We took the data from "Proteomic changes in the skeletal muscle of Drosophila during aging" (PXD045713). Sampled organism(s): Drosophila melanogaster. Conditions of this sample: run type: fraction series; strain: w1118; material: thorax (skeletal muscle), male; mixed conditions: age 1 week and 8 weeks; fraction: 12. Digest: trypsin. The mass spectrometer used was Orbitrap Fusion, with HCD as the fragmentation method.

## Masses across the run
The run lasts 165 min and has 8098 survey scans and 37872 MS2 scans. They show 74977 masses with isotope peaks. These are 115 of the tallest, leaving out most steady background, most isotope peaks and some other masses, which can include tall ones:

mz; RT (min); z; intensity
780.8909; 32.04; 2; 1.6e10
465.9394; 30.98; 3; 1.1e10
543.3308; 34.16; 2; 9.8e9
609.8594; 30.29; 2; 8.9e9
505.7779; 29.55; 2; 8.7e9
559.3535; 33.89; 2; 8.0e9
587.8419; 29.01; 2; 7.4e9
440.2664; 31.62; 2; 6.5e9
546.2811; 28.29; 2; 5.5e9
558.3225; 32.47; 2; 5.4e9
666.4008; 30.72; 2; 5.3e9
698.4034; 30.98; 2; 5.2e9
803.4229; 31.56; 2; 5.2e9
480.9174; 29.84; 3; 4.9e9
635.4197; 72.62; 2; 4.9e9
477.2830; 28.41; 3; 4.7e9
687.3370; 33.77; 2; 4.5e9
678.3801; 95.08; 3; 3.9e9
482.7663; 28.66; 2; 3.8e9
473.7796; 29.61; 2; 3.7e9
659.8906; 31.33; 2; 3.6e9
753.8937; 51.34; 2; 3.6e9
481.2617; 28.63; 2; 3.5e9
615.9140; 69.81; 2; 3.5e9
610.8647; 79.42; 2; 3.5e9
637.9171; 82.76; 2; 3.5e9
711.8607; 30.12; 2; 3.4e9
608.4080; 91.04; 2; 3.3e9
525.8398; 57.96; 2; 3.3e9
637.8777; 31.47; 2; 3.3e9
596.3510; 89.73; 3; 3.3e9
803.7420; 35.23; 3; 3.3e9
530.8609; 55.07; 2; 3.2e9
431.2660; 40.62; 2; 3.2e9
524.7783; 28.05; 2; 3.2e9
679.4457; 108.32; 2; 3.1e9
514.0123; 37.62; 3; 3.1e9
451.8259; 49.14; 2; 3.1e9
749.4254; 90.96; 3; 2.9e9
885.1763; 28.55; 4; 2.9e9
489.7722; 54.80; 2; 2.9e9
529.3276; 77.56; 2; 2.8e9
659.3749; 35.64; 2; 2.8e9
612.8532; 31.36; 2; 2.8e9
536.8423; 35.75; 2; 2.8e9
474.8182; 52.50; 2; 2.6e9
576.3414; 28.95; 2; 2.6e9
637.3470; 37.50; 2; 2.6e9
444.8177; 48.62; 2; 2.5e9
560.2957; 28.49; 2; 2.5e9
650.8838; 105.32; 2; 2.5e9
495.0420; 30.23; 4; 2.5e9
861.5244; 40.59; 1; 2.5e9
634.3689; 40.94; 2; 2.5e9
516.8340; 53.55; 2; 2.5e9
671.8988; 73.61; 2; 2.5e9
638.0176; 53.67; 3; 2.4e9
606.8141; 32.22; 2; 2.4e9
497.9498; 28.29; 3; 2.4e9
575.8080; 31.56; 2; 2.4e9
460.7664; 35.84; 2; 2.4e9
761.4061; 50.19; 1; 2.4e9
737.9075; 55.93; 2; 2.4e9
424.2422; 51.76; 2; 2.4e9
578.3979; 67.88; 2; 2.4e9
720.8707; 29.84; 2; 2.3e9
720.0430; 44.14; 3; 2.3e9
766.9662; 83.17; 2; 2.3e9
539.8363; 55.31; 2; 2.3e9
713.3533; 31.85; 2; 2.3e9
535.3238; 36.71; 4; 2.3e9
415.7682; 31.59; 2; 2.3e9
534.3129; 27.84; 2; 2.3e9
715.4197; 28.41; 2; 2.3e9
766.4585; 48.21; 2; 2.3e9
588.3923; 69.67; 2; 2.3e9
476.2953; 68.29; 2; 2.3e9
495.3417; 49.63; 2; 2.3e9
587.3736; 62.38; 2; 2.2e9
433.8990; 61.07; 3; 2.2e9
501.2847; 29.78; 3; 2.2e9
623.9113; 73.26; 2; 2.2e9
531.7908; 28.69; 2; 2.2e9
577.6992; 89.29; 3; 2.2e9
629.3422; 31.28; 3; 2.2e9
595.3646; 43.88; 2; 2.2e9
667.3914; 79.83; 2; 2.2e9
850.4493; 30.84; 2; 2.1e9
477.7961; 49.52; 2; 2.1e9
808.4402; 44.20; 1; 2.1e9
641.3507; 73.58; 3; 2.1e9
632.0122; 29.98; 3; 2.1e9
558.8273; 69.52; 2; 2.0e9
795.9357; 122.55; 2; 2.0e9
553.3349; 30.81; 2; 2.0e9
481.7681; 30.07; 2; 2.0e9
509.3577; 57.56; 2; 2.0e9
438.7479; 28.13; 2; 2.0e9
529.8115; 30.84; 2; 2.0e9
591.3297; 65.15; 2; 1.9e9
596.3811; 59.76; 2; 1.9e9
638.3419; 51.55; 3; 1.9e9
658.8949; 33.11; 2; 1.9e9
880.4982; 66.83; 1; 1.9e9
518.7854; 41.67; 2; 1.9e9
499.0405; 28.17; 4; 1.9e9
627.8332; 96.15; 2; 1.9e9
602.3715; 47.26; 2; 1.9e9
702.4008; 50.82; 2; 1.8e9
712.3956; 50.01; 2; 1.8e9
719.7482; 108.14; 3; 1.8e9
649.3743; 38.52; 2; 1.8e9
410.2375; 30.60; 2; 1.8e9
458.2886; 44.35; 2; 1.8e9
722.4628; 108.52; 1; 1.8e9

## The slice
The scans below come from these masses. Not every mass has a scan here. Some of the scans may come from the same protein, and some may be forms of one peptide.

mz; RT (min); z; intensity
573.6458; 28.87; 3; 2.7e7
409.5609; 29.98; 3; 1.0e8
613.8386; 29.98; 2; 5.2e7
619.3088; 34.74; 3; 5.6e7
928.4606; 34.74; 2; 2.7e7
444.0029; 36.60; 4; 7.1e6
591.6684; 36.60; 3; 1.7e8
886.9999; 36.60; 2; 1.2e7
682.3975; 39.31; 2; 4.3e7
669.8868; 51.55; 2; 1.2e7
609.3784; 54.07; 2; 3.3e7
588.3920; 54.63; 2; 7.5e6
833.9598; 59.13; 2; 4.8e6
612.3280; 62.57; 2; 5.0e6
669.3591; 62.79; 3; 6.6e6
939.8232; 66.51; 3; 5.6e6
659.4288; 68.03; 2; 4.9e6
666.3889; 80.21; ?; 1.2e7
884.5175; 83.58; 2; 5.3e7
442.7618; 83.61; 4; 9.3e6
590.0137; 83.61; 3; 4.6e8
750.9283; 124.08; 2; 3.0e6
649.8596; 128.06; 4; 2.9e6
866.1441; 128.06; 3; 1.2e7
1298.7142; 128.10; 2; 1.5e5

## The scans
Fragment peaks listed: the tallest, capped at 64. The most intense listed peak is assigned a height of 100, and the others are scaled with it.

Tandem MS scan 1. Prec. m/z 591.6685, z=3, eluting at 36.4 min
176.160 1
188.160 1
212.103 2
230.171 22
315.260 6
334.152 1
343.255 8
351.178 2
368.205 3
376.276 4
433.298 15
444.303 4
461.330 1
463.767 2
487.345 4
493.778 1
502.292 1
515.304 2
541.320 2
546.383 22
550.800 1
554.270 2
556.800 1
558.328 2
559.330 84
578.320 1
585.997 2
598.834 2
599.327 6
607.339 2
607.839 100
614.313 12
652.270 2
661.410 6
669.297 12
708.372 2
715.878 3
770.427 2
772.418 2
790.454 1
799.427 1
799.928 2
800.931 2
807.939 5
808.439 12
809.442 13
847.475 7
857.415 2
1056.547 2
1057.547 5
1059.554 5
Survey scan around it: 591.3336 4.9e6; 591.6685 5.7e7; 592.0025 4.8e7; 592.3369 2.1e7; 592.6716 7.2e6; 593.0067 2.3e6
Peak annotations: 376.276 y1, 433.298 y2, 546.383 y3, 661.410 y4, 790.454 y5, 847.475 y6, 502.292 y7(2+), 607.839 y9(2+), 715.878 y11(2+), 343.255 b1, 444.303 b2, 559.330 b3, 770.427 b5, 463.767 b6(2+), 556.800 b8(2+), 614.313 b9(2+), 493.778 y7-17(2+), 550.800 y8-17(2+), 598.834 y9-18(2+), 599.327 y9-17(2+), 541.320 b3-18, 315.260 a1, 585.997 precursor-17(3+), 212.103 internal PN, 368.205 internal PNR, 554.270 internal PNRGE, 669.297 internal PNRGED, 230.171 cleaved tag
Proposed sequence: (tmt)-ITDPNRGEDIGK(tmt) (99%)

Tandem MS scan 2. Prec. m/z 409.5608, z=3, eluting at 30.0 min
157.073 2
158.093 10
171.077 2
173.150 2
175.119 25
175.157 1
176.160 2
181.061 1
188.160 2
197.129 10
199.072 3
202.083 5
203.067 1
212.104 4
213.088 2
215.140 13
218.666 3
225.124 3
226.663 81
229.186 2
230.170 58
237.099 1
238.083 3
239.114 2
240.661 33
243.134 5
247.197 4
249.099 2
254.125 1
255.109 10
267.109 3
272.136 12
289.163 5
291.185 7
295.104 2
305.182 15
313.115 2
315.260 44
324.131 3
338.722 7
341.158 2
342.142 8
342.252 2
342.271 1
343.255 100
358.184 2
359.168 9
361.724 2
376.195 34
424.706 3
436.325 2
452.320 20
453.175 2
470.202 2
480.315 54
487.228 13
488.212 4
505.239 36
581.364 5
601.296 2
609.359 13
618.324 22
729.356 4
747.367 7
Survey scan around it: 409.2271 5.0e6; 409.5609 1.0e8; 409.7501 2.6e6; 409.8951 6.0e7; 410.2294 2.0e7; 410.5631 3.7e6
Peak annotations: 175.119 y1, 289.163 y2, 376.195 y3, 505.239 y4, 618.324 y5, 747.367 y6, 343.255 b1, 480.315 b2, 240.661 b2(2+), 609.359 b3, 305.182 b3(2+), 361.724 b4(2+), 158.093 y1-17, 272.136 y2-17, 358.184 y3-18, 359.168 y3-17, 487.228 y4-18, 488.212 y4-17, 601.296 y5-17, 729.356 y6-18, 315.260 a1, 452.320 a2, 581.364 a3, 202.083 internal SN, 215.140 internal EL-28, 225.124 internal EL-18, 239.114 internal HE-28, 243.134 internal EL, 249.099 internal HE-18, 267.109 internal HE, 230.170 cleaved tag
Proposed sequence: (tmt)-LHELESNR (99%)

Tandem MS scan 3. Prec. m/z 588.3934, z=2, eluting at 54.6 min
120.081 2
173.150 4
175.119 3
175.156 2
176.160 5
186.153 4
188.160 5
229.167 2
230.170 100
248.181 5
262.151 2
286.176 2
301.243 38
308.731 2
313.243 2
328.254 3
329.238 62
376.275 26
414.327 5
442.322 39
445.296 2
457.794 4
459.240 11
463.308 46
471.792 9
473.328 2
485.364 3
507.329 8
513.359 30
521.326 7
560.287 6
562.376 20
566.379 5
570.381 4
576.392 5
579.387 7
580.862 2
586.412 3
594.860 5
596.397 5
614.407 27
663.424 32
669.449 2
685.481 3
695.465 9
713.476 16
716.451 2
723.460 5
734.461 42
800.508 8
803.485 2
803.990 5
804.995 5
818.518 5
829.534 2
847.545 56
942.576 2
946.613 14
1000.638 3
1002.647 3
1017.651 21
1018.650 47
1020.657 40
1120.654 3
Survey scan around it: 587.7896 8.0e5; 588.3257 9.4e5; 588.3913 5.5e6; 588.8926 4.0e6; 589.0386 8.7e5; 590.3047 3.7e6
Peak annotations: 376.275 y1, 463.308 y2, 562.376 y3, 663.424 y4, 734.461 y5, 847.545 y6, 329.238 b1, 442.322 b2, 513.359 b3, 614.407 b4, 713.476 b5, 800.508 b6, 445.296 y2-18, 716.451 y5-18, 829.534 y6-18, 596.397 b4-18, 695.465 b5-18, 301.243 a1, 414.327 a2, 485.364 a3, 586.412 a4, 685.481 a5, 579.387 precursor-18(2+), 286.176 internal LAT, 230.170 cleaved tag
Proposed sequence: (tmt)-VLATVSK(tmt) (99%)

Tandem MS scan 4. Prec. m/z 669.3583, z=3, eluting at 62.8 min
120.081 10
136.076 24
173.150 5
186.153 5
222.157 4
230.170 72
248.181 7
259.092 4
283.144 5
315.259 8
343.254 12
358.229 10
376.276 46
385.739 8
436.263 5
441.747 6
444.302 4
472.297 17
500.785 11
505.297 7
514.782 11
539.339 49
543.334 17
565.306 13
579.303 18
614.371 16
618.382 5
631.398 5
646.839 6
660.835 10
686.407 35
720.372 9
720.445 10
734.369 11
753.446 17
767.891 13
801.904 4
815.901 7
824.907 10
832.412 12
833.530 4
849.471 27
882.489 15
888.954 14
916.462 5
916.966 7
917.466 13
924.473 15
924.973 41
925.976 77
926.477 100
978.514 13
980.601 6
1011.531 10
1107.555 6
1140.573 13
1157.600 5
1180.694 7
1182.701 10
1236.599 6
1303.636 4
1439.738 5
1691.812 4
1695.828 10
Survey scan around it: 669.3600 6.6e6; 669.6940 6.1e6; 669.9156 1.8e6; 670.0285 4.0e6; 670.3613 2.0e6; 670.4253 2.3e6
Peak annotations: 376.276 y1, 539.339 y2, 686.407 y3, 849.471 y4, 978.514 y5, 1107.555 y6, 1236.599 y7, 767.891 y10(2+), 832.412 y11(2+), 343.254 b1, 472.297 b2, 543.334 b3, 614.371 b4, 385.739 b5(2+), 514.782 b7(2+), 1157.600 b8, 579.303 b8(2+), 660.835 b9(2+), 734.369 b10(2+), 815.901 b11(2+), 753.446 b5-17, 882.489 b6-17, 441.747 b6-17(2+), 1011.531 b7-17, 1140.573 b8-17, 1303.636 b9-17, 315.259 a1, 444.302 a2, 259.092 internal EE, 120.081 immonium F, 136.076 immonium Y, 230.170 cleaved tag
Proposed sequence: (tmt)-LEAAREEEYFYK(tmt) (99%)

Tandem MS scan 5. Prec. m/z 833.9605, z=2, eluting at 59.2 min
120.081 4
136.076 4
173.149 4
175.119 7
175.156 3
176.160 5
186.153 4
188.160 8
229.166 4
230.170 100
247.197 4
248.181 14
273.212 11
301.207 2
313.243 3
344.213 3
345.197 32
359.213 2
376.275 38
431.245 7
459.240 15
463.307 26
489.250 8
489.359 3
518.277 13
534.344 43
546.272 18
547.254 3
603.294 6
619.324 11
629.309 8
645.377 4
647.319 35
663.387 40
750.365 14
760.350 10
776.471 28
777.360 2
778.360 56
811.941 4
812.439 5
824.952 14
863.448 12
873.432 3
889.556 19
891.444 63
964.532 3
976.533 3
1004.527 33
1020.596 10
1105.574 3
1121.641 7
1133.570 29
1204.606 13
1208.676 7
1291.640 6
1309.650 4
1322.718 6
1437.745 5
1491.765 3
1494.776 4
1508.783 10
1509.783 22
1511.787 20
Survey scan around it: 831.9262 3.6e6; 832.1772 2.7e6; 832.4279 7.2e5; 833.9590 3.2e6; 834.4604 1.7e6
Peak annotations: 376.275 y1, 463.307 y2, 534.344 y3, 663.387 y4, 776.471 y5, 889.556 y6, 1020.596 y7, 1121.641 y8, 1208.676 y9, 1322.718 y10, 345.197 b1, 459.240 b2, 546.272 b3, 647.319 b4, 778.360 b5, 891.444 b6, 1004.527 b7, 1133.570 b8, 1204.606 b9, 1291.640 b10, 645.377 y4-18, 629.309 b4-18, 760.350 b5-18, 873.432 b6-18, 431.245 a2, 518.277 a3, 619.324 a4, 750.365 a5, 863.448 a6, 976.533 a7, 1105.574 a8, 824.952 precursor-18(2+), 230.170 cleaved tag
Proposed sequence: (tmt)-DNSTMLIEASK(tmt) (99%)

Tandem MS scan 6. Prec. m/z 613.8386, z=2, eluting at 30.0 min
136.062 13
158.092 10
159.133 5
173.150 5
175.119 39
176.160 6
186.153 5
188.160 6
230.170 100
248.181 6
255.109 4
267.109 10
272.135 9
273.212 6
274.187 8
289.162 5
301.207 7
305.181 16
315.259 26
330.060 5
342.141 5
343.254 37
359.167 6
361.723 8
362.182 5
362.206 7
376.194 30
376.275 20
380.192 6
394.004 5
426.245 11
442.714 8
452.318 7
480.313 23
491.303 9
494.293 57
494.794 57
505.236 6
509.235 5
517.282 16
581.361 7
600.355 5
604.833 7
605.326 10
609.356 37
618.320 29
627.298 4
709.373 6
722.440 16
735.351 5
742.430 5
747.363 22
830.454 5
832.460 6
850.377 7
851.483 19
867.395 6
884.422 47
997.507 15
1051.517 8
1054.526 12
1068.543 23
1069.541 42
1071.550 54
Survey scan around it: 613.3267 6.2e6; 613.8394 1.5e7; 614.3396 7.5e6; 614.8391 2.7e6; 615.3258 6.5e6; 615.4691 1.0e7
The same neutral mass as scan 2, at another charge and at about the same time. The peaks in common include that scan's b3, b4(2+), y1, y2, y3, y4, y5 and y6.
Peak annotations: 175.119 y1, 289.162 y2, 376.194 y3, 505.236 y4, 618.320 y5, 747.363 y6, 884.422 y7, 442.714 y7(2+), 343.254 b1, 480.313 b2, 609.356 b3, 722.440 b4, 361.723 b4(2+), 851.483 b5, 426.245 b5(2+), 158.092 y1-17, 272.135 y2-17, 359.167 y3-17, 867.395 y7-17, 315.259 a1, 452.318 a2, 581.361 a3, 604.833 precursor-18(2+), 605.326 precursor-17(2+), 267.109 internal HE, 362.182 internal HEL-18, 380.192 internal HEL, 509.235 internal HELE, 230.170 cleaved tag
Proposed sequence: (tmt)-LHELESNR (99%)

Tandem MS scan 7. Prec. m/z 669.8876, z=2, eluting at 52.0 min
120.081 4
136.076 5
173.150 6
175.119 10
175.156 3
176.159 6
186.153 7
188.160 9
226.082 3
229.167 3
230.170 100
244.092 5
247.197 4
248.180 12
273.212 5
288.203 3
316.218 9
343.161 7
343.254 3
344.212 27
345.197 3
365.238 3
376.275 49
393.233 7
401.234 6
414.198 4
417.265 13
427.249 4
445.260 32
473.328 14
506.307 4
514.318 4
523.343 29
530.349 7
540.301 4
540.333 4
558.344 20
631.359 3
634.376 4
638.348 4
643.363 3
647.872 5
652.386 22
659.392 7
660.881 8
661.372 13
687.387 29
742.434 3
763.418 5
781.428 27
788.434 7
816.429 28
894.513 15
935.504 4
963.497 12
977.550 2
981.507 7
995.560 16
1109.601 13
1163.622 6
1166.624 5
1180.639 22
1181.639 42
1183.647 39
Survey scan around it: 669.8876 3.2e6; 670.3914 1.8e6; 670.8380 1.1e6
Peak annotations: 376.275 y1, 523.343 y2, 652.386 y3, 781.428 y4, 894.513 y5, 995.560 y6, 344.212 b1, 445.260 b2, 558.344 b3, 687.387 b4, 816.429 b5, 963.497 b6, 634.376 y3-18, 763.418 y4-18, 977.550 y6-18, 427.249 b2-18, 540.333 b3-18, 316.218 a1, 417.265 a2, 530.349 a3, 659.392 a4, 788.434 a5, 935.504 a6, 660.881 precursor-18(2+), 661.372 precursor-17(2+), 120.081 immonium F, 230.170 cleaved tag
Proposed sequence: (tmt)-NTIEEFK(tmt) (99%)

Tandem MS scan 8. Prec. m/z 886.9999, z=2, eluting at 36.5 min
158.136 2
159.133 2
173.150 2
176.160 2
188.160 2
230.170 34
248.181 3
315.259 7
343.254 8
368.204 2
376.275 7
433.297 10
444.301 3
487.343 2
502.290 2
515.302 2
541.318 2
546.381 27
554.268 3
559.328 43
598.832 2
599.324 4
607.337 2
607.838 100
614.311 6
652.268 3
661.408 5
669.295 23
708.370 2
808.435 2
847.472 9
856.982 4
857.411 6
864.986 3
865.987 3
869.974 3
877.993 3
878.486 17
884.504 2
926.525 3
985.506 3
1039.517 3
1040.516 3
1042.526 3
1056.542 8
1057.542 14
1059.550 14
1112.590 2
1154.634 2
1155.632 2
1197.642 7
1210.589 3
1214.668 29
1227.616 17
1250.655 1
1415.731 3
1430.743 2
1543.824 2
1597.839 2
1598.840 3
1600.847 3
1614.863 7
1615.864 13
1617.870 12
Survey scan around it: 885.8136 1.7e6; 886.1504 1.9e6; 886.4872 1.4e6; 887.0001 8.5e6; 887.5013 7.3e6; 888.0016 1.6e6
Same neutral mass as scan 1, in a different charge state and at about the same time. The peaks in common include scan 1's b9(2+), y1, y2, y3, y4, y6, y7(2+) and y9(2+).
Peak annotations: 376.275 y1, 433.297 y2, 546.381 y3, 661.408 y4, 847.472 y6, 502.290 y7(2+), 1214.668 y9, 607.838 y9(2+), 1430.743 y11, 343.254 b1, 444.301 b2, 559.328 b3, 926.525 b6, 1112.590 b8, 1227.616 b9, 614.311 b9(2+), 1197.642 y9-17, 598.832 y9-18(2+), 599.324 y9-17(2+), 541.318 b3-18, 1210.589 b9-17, 315.259 a1, 877.993 precursor-18(2+), 878.486 precursor-17(2+), 368.204 internal PNR, 554.268 internal PNRGE, 669.295 internal PNRGED, 230.170 cleaved tag
Proposed sequence: (tmt)-ITDPNRGEDIGK(tmt) (99%)

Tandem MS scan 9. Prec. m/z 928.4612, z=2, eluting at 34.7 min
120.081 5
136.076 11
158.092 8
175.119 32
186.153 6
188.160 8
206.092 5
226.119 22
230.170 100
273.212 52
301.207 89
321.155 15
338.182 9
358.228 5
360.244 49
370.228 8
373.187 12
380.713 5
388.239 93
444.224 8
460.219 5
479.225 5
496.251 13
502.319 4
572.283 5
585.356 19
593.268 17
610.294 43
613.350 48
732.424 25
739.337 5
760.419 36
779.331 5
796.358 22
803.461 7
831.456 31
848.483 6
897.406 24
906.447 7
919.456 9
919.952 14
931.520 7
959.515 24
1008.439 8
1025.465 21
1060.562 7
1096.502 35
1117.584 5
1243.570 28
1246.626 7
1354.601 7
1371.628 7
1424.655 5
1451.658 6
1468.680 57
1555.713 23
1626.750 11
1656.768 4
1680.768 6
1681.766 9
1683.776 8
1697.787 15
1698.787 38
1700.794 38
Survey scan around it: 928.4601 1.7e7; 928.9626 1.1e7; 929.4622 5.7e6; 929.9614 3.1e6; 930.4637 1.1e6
Peak annotations: 175.119 y1, 338.182 y2, 496.251 y4, 610.294 y5, 739.337 y6, 796.358 y7, 897.406 y8, 1025.465 y9, 1096.502 y10, 1243.570 y11, 1371.628 y12, 1468.680 y13, 1555.713 y14, 301.207 b1, 388.239 b2, 613.350 b4, 760.419 b5, 831.456 b6, 959.515 b7, 1060.562 b8, 1117.584 b9, 1246.626 b10, 158.092 y1-17, 321.155 y2-17, 479.225 y4-17, 593.268 y5-17, 779.331 y7-17, 1008.439 y9-17, 1354.601 y12-17, 1451.658 y13-17, 370.228 b2-18, 273.212 a1, 360.244 a2, 585.356 a4, 732.424 a5, 803.461 a6, 931.520 a7, 919.456 precursor-18(2+), 919.952 precursor-17(2+), 226.119 internal PQ, 373.187 internal PQF, 444.224 internal PQFA, 460.219 internal SPQF, 572.283 internal PQFAQ, 120.081 immonium F, 136.076 immonium Y, 230.170 cleaved tag
Proposed sequence: (tmt)-ASPQFAQTGENGTYR (99%)

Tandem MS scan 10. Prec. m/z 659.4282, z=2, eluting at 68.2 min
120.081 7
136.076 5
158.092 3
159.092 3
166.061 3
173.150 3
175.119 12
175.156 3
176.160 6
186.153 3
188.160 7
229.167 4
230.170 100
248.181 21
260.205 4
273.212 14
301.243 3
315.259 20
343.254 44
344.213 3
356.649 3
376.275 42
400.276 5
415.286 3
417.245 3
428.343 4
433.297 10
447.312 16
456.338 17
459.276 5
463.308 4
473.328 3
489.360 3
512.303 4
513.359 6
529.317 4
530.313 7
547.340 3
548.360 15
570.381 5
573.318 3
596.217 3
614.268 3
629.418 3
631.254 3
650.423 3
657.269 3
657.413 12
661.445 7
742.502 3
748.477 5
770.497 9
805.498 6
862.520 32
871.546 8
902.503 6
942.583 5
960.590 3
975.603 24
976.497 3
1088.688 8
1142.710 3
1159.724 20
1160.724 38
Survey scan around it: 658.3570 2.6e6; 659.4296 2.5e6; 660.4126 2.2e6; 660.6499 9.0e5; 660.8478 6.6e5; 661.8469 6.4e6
Peak annotations: 376.275 y1, 447.312 y2, 548.360 y3, 661.445 y4, 748.477 y5, 805.498 y6, 862.520 y7, 975.603 y8, 343.254 b1, 456.338 b2, 513.359 b3, 570.381 b4, 657.413 b5, 770.497 b6, 871.546 b7, 942.583 b8, 315.259 a1, 428.343 a2, 629.418 a5, 742.502 a6, 650.423 precursor-18(2+), 230.170 cleaved tag
Proposed sequence: (tmt)-LIGGSITAK(tmt) (99%)

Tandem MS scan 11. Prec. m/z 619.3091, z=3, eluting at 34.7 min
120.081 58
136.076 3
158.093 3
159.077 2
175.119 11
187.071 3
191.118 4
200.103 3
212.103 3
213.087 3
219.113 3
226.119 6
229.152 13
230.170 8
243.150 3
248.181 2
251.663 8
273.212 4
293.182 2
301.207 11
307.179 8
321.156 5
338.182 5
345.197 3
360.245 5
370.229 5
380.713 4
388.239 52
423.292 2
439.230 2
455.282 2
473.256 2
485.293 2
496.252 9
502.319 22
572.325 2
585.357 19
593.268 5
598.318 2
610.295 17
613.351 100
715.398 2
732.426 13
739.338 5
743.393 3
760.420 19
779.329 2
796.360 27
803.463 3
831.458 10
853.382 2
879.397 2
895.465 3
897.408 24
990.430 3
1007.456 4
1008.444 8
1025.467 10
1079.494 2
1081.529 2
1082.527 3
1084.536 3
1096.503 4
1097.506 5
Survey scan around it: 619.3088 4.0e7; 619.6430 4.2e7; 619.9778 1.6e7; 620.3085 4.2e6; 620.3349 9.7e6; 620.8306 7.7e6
The same neutral mass as scan 9, in a different charge state and at about the same time. The peaks in common include scan 9's y2, y4, y5, y6, y7, y8, y9 and y10.
Peak annotations: 175.119 y1, 338.182 y2, 439.230 y3, 496.252 y4, 610.295 y5, 739.338 y6, 796.360 y7, 897.408 y8, 1025.467 y9, 1096.503 y10, 301.207 b1, 388.239 b2, 485.293 b3, 613.351 b4, 760.420 b5, 831.458 b6, 158.093 y1-17, 321.156 y2-17, 593.268 y5-17, 779.329 y7-17, 879.397 y8-18, 1007.456 y9-18, 1008.444 y9-17, 370.229 b2-18, 743.393 b5-17, 273.212 a1, 360.245 a2, 585.357 a4, 732.426 a5, 803.463 a6, 159.077 internal TG, 187.071 internal GE, 191.118 internal FA-28, 200.103 internal AQ, 219.113 internal FA, 226.119 internal PQ, 120.081 immonium F, 136.076 immonium Y, 230.170 cleaved tag, 1097.506 y10 13C
Proposed sequence: (tmt)-ASPQFAQTGENGTYR (99%)

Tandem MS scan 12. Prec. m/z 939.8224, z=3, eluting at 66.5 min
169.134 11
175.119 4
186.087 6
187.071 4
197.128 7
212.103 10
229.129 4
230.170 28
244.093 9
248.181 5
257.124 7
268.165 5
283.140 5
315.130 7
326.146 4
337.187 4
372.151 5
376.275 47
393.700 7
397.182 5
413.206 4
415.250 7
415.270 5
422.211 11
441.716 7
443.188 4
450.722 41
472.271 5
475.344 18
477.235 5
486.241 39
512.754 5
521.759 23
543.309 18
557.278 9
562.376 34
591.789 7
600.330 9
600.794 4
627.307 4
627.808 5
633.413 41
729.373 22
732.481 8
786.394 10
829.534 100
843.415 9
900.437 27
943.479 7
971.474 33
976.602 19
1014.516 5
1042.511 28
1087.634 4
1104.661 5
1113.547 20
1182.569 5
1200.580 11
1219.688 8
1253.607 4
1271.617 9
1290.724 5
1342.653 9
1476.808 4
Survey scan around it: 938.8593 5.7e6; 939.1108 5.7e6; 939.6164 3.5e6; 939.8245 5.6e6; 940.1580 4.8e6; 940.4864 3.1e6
Peak annotations: 376.275 y1, 475.344 y2, 562.376 y3, 633.413 y4, 732.481 y5, 829.534 y6, 415.270 y6(2+), 976.602 y7, 1104.661 y8, 1219.688 y9, 1290.724 y10, 415.250 b2, 472.271 b3, 543.309 b4, 600.330 b5, 729.373 b6, 786.394 b7, 843.415 b8, 900.437 b9, 971.474 b10, 1042.511 b11, 1113.547 b12, 1200.580 b13, 1271.617 b14, 1342.653 b15, 1087.634 y8-17, 1182.569 b13-18, 1253.607 b14-18, 943.479 a10, 1014.516 a11, 169.134 internal PV-28, 186.087 internal QG, 187.071 internal GE, 197.128 internal PV, 244.093 internal DQ, 257.124 internal QGA, 268.165 internal PVA, 315.130 internal ADQ, 230.170 cleaved tag
Proposed sequence: (tmt)-GQGAGEGGGAAASAAGGAADQFPVASVK(tmt) (99%)

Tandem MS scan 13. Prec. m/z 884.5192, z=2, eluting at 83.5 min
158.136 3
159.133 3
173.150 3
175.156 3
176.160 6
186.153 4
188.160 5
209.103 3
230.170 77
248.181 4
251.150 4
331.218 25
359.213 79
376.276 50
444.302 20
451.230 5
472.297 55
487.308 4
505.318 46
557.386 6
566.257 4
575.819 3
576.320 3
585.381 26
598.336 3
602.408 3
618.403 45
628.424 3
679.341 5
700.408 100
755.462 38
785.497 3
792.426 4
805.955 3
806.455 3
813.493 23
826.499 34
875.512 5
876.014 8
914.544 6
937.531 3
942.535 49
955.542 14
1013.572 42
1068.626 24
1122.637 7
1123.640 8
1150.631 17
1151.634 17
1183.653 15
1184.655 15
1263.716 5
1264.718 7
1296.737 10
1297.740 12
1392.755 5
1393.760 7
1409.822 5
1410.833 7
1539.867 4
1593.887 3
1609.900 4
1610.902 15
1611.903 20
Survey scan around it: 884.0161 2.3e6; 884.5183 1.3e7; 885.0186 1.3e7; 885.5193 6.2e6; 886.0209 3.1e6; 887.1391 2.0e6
Peak annotations: 376.276 y1, 505.318 y2, 618.403 y3, 755.462 y4, 826.499 y5, 955.542 y6, 1068.626 y7, 1183.653 y8, 1296.737 y9, 1409.822 y10, 359.213 b1, 472.297 b2, 585.381 b3, 700.408 b4, 813.493 b5, 942.535 b6, 1013.572 b7, 1150.631 b8, 575.819 b8(2+), 1263.716 b9, 1392.755 b10, 487.308 y2-18, 937.531 y6-18, 331.218 a1, 444.302 a2, 557.386 a3, 785.497 a5, 914.544 a6, 1122.637 a8, 875.512 precursor-18(2+), 209.103 internal AH, 251.150 internal HL, 451.230 internal LEAH, 230.170 cleaved tag, 576.320 b8(2+) 13C, 876.014 precursor-18(2+) 13C, 1123.640 a8 13C, 1151.634 b8 13C, 1184.655 y8 13C, 1264.718 b9 13C, 1297.740 y9 13C, 1393.760 b10 13C, 1410.833 y10 13C
Proposed sequence: (tmt)-EIIDLEAHLEK(tmt) (99%)

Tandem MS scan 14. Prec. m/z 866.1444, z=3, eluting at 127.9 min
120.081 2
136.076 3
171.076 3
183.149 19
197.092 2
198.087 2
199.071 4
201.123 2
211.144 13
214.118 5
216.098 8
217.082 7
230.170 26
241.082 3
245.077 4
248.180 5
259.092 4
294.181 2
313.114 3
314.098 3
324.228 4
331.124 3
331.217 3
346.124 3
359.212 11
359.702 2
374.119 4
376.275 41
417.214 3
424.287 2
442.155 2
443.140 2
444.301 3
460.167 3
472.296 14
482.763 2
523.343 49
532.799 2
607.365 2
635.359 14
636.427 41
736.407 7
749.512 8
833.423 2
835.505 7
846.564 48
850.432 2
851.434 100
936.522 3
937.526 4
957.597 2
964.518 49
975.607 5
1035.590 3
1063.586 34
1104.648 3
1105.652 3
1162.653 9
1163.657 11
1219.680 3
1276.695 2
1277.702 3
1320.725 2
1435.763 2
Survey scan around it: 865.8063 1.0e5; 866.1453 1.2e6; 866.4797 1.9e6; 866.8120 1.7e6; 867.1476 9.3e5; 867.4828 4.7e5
Peak annotations: 376.275 y1, 523.343 y2, 636.427 y3, 749.512 y4, 846.564 y5, 975.607 y6, 1104.648 y7, 1219.680 y8, 1320.725 y9, 359.212 b1, 472.296 b2, 635.359 b3, 736.407 b4, 851.434 b5, 964.518 b6, 1063.586 b7, 1162.653 b8, 1276.695 b9, 957.597 y6-18, 833.423 b5-18, 331.217 a1, 444.301 a2, 607.365 a3, 936.522 a6, 1035.590 a7, 183.149 internal PI-28, 198.087 internal NT-18, 199.071 internal TD-18, 211.144 internal PI, 214.118 internal VN, 216.098 internal NT, 217.082 internal TD, 241.082 internal EE-18, 245.077 internal DE, 259.092 internal EE, 313.114 internal NTD-18, 324.228 internal PIL, 331.124 internal NTD, 346.124 internal TDE, 374.119 internal DEE, 460.167 internal NTDE, 120.081 immonium F, 136.076 immonium Y, 230.170 cleaved tag, 1105.652 y7 13C, 1163.657 b8 13C, 1277.702 b9 13C
Proposed sequence: (tmt)-ELYTDIVVNTDEEPILFK(tmt) (99%)

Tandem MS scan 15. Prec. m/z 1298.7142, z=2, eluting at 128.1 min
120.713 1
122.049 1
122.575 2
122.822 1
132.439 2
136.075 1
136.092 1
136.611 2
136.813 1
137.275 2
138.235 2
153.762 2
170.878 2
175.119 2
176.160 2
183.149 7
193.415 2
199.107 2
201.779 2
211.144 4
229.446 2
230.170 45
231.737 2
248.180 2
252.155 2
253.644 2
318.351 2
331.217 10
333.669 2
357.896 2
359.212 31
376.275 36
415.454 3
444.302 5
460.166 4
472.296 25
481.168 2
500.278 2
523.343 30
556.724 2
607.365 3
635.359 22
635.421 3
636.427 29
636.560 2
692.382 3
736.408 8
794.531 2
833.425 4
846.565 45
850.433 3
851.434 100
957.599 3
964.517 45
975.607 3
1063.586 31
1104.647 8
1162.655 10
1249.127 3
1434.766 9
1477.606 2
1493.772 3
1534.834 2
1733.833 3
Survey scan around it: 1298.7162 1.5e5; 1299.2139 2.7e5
The same neutral mass as scan 14, at another charge and at about the same time. The peaks in common include scan 14's b7, b8, y1, y2, y3, y5, y6 and y7.
Peak annotations: 376.275 y1, 523.343 y2, 636.427 y3, 846.565 y5, 975.607 y6, 1104.647 y7, 1434.766 y10, 359.212 b1, 472.296 b2, 635.359 b3, 736.408 b4, 851.434 b5, 964.517 b6, 1063.586 b7, 1162.655 b8, 957.599 y6-18, 833.425 b5-18, 1733.833 b13-17, 331.217 a1, 444.302 a2, 607.365 a3, 183.149 internal PI-28, 211.144 internal PI, 460.166 internal NTDE, 136.075 immonium Y, 230.170 cleaved tag
Proposed sequence: (tmt)-ELYTDIVVNTDEEPILFK(tmt) (99%)

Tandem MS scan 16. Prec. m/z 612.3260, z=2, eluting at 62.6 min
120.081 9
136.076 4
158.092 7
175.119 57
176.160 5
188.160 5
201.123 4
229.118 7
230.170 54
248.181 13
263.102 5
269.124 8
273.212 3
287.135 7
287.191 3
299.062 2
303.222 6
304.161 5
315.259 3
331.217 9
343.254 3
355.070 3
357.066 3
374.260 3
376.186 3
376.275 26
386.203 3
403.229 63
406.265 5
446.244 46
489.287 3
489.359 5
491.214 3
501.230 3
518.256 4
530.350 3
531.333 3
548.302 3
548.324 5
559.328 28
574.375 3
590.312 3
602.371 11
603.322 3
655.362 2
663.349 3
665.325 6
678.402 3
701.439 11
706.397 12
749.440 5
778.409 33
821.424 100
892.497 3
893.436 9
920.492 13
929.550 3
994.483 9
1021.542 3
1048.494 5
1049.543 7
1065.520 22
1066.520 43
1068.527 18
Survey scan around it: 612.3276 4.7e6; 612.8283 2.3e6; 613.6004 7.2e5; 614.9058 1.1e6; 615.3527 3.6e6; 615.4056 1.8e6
Peak annotations: 175.119 y1, 304.161 y2, 403.229 y3, 518.256 y4, 665.325 y5, 778.409 y6, 893.436 y7, 331.217 b1, 446.244 b2, 559.328 b3, 706.397 b4, 821.424 b5, 920.492 b6, 1049.543 b7, 158.092 y1-17, 287.135 y2-17, 386.203 y3-17, 501.230 y4-17, 303.222 a1, 531.333 a3, 678.402 a4, 892.497 a6, 1021.542 a7, 603.322 precursor-18(2+), 201.123 internal DI-28, 229.118 internal DI, 263.102 internal FD, 376.186 internal DIF, 491.214 internal DIFD, 120.081 immonium F, 230.170 cleaved tag
Proposed sequence: (tmt)-TDIFDVER (99%)

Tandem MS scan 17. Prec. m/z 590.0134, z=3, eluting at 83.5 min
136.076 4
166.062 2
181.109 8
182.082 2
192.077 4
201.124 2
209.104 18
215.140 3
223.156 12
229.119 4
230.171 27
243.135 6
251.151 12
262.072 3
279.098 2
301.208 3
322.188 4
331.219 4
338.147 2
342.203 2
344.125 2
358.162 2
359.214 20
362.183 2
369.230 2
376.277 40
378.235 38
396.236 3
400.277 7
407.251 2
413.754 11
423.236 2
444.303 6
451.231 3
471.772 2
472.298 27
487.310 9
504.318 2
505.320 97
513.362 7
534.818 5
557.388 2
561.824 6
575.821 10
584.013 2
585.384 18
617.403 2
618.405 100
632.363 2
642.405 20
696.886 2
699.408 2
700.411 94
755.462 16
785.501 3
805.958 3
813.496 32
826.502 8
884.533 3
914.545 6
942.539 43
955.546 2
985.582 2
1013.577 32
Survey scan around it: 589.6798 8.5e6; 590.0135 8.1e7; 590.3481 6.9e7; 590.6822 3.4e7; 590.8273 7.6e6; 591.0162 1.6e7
Same neutral mass as scan 13, in a different charge state and at about the same time. Recurring here: scan 13's b7, b8(2+), y1, y2, y3, y4, y5 and y6.
Peak annotations: 376.277 y1, 505.320 y2, 618.405 y3, 755.462 y4, 378.235 y4(2+), 826.502 y5, 413.754 y5(2+), 955.546 y6, 534.818 y7(2+), 359.214 b1, 472.298 b2, 585.384 b3, 700.411 b4, 813.496 b5, 942.539 b6, 1013.577 b7, 575.821 b8(2+), 632.363 b9(2+), 696.886 b10(2+), 487.310 y2-18, 369.230 y4-18(2+), 331.219 a1, 444.303 a2, 557.388 a3, 785.501 a5, 914.545 a6, 985.582 a7, 584.013 precursor-18(3+), 181.109 internal AH-28, 201.124 internal ID-28, 209.104 internal AH, 215.140 internal LE-28, 223.156 internal HL-28, 229.119 internal ID, 243.135 internal LE, 251.151 internal HL, 322.188 internal AHL, 338.147 internal EAH, 342.203 internal IID, 358.162 internal DLE, 451.231 internal LEAH, 230.171 cleaved tag
Proposed sequence: (tmt)-EIIDLEAHLEK(tmt) (99%)

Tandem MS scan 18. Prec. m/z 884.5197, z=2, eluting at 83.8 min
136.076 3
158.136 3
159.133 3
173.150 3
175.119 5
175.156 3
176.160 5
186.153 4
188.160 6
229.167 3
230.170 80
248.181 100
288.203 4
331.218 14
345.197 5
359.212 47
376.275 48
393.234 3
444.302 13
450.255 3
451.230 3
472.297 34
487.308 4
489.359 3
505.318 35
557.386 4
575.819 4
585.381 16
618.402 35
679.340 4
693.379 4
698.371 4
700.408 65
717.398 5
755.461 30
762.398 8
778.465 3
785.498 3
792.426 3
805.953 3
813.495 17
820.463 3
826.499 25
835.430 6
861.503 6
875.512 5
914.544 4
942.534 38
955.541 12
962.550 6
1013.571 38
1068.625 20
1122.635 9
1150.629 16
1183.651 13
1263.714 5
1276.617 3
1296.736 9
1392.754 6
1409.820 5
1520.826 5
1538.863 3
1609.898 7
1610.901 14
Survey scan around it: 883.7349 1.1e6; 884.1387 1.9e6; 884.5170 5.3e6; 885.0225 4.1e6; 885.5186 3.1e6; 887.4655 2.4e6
Same precursor as scan 13 and at about the same time. The peaks in common include that scan's y3, y4, y5, y6, y7, y8, y9 and y10.
Peak annotations: 376.275 y1, 505.318 y2, 618.402 y3, 755.461 y4, 826.499 y5, 955.541 y6, 1068.625 y7, 1183.651 y8, 1296.736 y9, 1409.820 y10, 359.212 b1, 472.297 b2, 585.381 b3, 700.408 b4, 813.495 b5, 942.534 b6, 1013.571 b7, 1150.629 b8, 575.819 b8(2+), 1263.714 b9, 1392.754 b10, 487.308 y2-18, 331.218 a1, 444.302 a2, 557.386 a3, 785.498 a5, 914.544 a6, 1122.635 a8, 875.512 precursor-18(2+), 451.230 internal LEAH, 230.170 cleaved tag
Proposed sequence: (tmt)-EIIDLEAHLEK(tmt) (99%)

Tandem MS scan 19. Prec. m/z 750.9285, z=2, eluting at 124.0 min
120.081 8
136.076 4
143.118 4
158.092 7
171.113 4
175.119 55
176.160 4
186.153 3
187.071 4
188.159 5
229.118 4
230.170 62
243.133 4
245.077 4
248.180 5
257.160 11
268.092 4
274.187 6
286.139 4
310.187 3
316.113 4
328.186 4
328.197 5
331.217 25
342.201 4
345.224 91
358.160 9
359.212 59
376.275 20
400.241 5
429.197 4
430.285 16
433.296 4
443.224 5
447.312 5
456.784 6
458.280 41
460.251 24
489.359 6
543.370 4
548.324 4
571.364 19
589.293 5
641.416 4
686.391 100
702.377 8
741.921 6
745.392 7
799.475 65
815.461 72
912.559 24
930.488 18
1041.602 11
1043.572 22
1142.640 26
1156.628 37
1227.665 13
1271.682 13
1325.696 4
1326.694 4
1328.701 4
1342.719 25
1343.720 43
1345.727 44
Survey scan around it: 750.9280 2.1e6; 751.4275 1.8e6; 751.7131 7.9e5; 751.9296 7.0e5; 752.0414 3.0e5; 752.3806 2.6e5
Peak annotations: 175.119 y1, 274.187 y2, 345.224 y3, 460.251 y4, 589.293 y5, 702.377 y6, 815.461 y7, 930.488 y8, 1043.572 y9, 1142.640 y10, 359.212 b1, 458.280 b2, 571.364 b3, 686.391 b4, 799.475 b5, 912.559 b6, 1041.602 b7, 1156.628 b8, 1227.665 b9, 158.092 y1-17, 257.160 y2-17, 328.197 y3-17, 443.224 y4-17, 331.217 a1, 430.285 a2, 543.370 a3, 741.921 precursor-18(2+), 143.118 internal AV-28, 171.113 internal AV, 187.071 internal DA, 229.118 internal ID, 243.133 internal LE, 245.077 internal ED, 286.139 internal DAV, 316.113 internal EDA, 328.186 internal VID, 342.201 internal IDL, 358.160 internal LED, 429.197 internal LEDA, 230.170 cleaved tag
Proposed sequence: (tmt)-EVIDLLEDAVR (99%)

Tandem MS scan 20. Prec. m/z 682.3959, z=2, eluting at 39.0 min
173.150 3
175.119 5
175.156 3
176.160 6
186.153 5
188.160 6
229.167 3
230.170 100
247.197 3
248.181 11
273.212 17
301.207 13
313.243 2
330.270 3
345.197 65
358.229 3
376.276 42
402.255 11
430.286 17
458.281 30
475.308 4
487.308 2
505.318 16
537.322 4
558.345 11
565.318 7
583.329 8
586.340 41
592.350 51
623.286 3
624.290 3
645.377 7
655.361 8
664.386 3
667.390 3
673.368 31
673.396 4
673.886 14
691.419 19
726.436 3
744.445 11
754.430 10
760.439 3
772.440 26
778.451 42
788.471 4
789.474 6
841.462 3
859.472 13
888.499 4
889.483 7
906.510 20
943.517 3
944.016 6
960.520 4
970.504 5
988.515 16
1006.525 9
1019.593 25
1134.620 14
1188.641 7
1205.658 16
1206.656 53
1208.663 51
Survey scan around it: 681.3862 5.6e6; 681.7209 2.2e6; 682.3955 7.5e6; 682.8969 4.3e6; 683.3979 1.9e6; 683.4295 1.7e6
Peak annotations: 376.276 y1, 505.318 y2, 592.350 y3, 691.419 y4, 778.451 y5, 906.510 y6, 1019.593 y7, 345.197 b1, 458.281 b2, 586.340 b3, 673.368 b4, 772.440 b5, 859.472 b6, 988.515 b7, 487.308 y2-18, 760.439 y5-18, 888.499 y6-18, 889.483 y6-17, 655.361 b4-18, 754.430 b5-18, 841.462 b6-18, 970.504 b7-18, 430.286 a2, 558.345 a3, 645.377 a4, 744.445 a5, 960.520 a7, 673.396 precursor-18(2+), 673.886 precursor-17(2+), 230.170 cleaved tag
Proposed sequence: (tmt)-DLQSVSEK(tmt) (99%)

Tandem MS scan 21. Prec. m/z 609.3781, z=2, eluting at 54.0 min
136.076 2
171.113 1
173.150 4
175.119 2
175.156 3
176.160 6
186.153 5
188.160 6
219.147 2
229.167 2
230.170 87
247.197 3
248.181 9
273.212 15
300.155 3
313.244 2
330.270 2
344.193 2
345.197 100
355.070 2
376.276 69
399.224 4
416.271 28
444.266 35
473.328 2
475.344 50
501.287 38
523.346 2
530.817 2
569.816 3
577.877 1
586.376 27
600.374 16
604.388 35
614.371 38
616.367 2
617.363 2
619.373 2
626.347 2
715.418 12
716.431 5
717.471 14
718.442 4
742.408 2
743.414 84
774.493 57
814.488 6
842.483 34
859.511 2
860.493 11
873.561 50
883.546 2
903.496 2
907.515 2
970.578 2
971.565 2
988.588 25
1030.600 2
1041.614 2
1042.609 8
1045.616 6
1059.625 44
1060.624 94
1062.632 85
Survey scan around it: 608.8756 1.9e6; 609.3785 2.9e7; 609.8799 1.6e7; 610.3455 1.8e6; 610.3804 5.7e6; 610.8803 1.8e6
Peak annotations: 376.276 y1, 475.344 y2, 604.388 y3, 717.471 y4, 774.493 y5, 873.561 y6, 345.197 b1, 444.266 b2, 501.287 b3, 614.371 b4, 743.414 b5, 842.483 b6, 586.376 y3-18, 416.271 a2, 715.418 a5, 814.488 a6, 600.374 precursor-18(2+), 171.113 internal GL, 300.155 internal GLE, 399.224 internal VGLE, 230.170 cleaved tag
Proposed sequence: (tmt)-DVGLEVK(tmt) (99%)

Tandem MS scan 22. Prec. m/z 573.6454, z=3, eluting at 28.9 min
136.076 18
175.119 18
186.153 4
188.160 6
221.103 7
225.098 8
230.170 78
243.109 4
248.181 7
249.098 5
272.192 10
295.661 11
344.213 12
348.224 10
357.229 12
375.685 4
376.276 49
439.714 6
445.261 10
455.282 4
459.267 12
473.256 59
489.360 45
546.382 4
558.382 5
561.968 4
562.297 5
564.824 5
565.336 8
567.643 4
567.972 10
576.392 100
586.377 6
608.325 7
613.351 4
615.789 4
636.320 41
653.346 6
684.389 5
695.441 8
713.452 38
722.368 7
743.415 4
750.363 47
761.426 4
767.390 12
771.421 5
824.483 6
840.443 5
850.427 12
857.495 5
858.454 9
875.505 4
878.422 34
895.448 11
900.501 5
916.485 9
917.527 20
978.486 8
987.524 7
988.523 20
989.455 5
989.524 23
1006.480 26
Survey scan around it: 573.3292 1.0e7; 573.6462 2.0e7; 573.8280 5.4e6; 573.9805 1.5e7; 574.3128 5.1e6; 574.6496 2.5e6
Peak annotations: 376.276 y1, 489.360 y2, 576.392 y3, 713.452 y4, 357.229 y4(2+), 344.213 b1, 473.256 b2, 636.320 b3, 750.363 b4, 878.422 b5, 1006.480 b6, 615.789 b8(2+), 558.382 y3-18, 695.441 y4-18, 348.224 y4-18(2+), 824.483 y5-17, 989.455 b6-17, 445.261 a2, 608.325 a3, 722.368 a4, 850.427 a5, 978.486 a6, 567.643 precursor-18(3+), 567.972 precursor-17(3+), 225.098 internal HS, 243.109 internal NQ, 136.076 immonium Y, 230.170 cleaved tag
Proposed sequence: (tmt)-NEYNQQHSLK(tmt) (99%)

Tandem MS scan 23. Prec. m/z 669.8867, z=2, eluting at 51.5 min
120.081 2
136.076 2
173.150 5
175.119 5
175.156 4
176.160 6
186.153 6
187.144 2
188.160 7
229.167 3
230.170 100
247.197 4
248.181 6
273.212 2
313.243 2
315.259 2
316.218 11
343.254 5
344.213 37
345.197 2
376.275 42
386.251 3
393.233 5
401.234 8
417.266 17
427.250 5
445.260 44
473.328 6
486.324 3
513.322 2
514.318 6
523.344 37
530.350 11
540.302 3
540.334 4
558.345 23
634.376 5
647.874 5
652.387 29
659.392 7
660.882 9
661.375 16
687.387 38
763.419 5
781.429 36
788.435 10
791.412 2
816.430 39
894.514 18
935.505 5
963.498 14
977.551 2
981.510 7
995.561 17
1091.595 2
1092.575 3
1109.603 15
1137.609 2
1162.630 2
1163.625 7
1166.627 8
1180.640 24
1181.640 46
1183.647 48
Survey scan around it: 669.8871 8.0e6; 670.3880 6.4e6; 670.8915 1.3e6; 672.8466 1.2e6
The same precursor as scan 7 and at about the same time. Recurring here: scan 7's b5, b6, y1, y2, y3, y4, y5 and y6.
Peak annotations: 376.275 y1, 523.344 y2, 652.387 y3, 781.429 y4, 894.514 y5, 995.561 y6, 344.213 b1, 445.260 b2, 558.345 b3, 687.387 b4, 816.430 b5, 963.498 b6, 634.376 y3-18, 763.419 y4-18, 977.551 y6-18, 427.250 b2-18, 540.334 b3-18, 316.218 a1, 417.266 a2, 530.350 a3, 659.392 a4, 788.435 a5, 935.505 a6, 660.882 precursor-18(2+), 661.375 precursor-17(2+), 120.081 immonium F, 230.170 cleaved tag
Proposed sequence: (tmt)-NTIEEFK(tmt) (99%)

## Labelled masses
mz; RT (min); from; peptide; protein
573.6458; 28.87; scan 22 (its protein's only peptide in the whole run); (tmt)-NEYNQQHSLK(tmt); nudE (rests on one peptide)
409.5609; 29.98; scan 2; (tmt)-LHELESNR; wdb
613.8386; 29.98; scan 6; (tmt)-LHELESNR; wdb
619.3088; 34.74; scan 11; (tmt)-ASPQFAQTGENGTYR; Usp14
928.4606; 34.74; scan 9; (tmt)-ASPQFAQTGENGTYR; Usp14
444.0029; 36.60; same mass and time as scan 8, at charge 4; (tmt)-ITDPNRGEDIGK(tmt); TppII
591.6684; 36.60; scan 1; (tmt)-ITDPNRGEDIGK(tmt); TppII
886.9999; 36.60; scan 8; (tmt)-ITDPNRGEDIGK(tmt); TppII
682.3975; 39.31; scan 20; (tmt)-DLQSVSEK(tmt); a variant or close relative of CHK kinase-like domain-containing protein (Q9VBS4)
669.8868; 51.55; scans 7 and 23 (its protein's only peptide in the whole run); (tmt)-NTIEEFK(tmt); Atg7 (rests on one peptide)
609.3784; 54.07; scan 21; (tmt)-DVGLEVK(tmt); CHK kinase-like domain-containing protein (Q9VBS4)
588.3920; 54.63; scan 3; (tmt)-VLATVSK(tmt); Vha100-2
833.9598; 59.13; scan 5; (tmt)-DNSTMLIEASK(tmt); mask
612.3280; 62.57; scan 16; (tmt)-TDIFDVER; CHK kinase-like domain-containing protein (Q9VBS4)
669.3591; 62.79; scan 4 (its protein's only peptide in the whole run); (tmt)-LEAAREEEYFYK(tmt); ATP synthase F1 subunit epsilon (Q8SYU1) (rests on one peptide)
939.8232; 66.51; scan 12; (tmt)-GQGAGEGGGAAASAAGGAADQFPVASVK(tmt); wdb
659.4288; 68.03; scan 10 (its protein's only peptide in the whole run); (tmt)-LIGGSITAK(tmt); spn-A (rests on one peptide)
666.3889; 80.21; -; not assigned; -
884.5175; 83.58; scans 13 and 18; (tmt)-EIIDLEAHLEK(tmt); Vha100-2
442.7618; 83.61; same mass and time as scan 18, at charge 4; (tmt)-EIIDLEAHLEK(tmt); Vha100-2
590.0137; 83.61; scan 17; (tmt)-EIIDLEAHLEK(tmt); Vha100-2
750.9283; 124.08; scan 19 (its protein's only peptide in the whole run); (tmt)-EVIDLLEDAVR; C3G (rests on one peptide)
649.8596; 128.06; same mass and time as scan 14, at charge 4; (tmt)-ELYTDIVVNTDEEPILFK(tmt); Usp14
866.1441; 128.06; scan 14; (tmt)-ELYTDIVVNTDEEPILFK(tmt); Usp14
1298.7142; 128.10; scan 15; (tmt)-ELYTDIVVNTDEEPILFK(tmt); Usp14

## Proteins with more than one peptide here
- Scans 2, 6 and 12: 2 peptides of Widerborst, isoform H (wdb, A0A6F7R657). These scans cover residues 132-159 and 630-637 of its 709 residues.
- Scans 3, 13, 17 and 18: 2 peptides of V-type proton ATPase subunit a (Vha100-2, Q9VE75). These scans cover residues 94-104 and 282-288 of its 834 residues.
- Scans 9, 11, 14 and 15: 2 peptides of Ubiquitin carboxyl-terminal hydrolase (Usp14, Q9VKZ8). These scans cover residues 13-30 and 178-192 of its 475 residues.
- Scans 16, 20 and 21: 3 peptides of CHK kinase-like domain-containing protein (CT29612, Q9VBS4) or of its close relatives.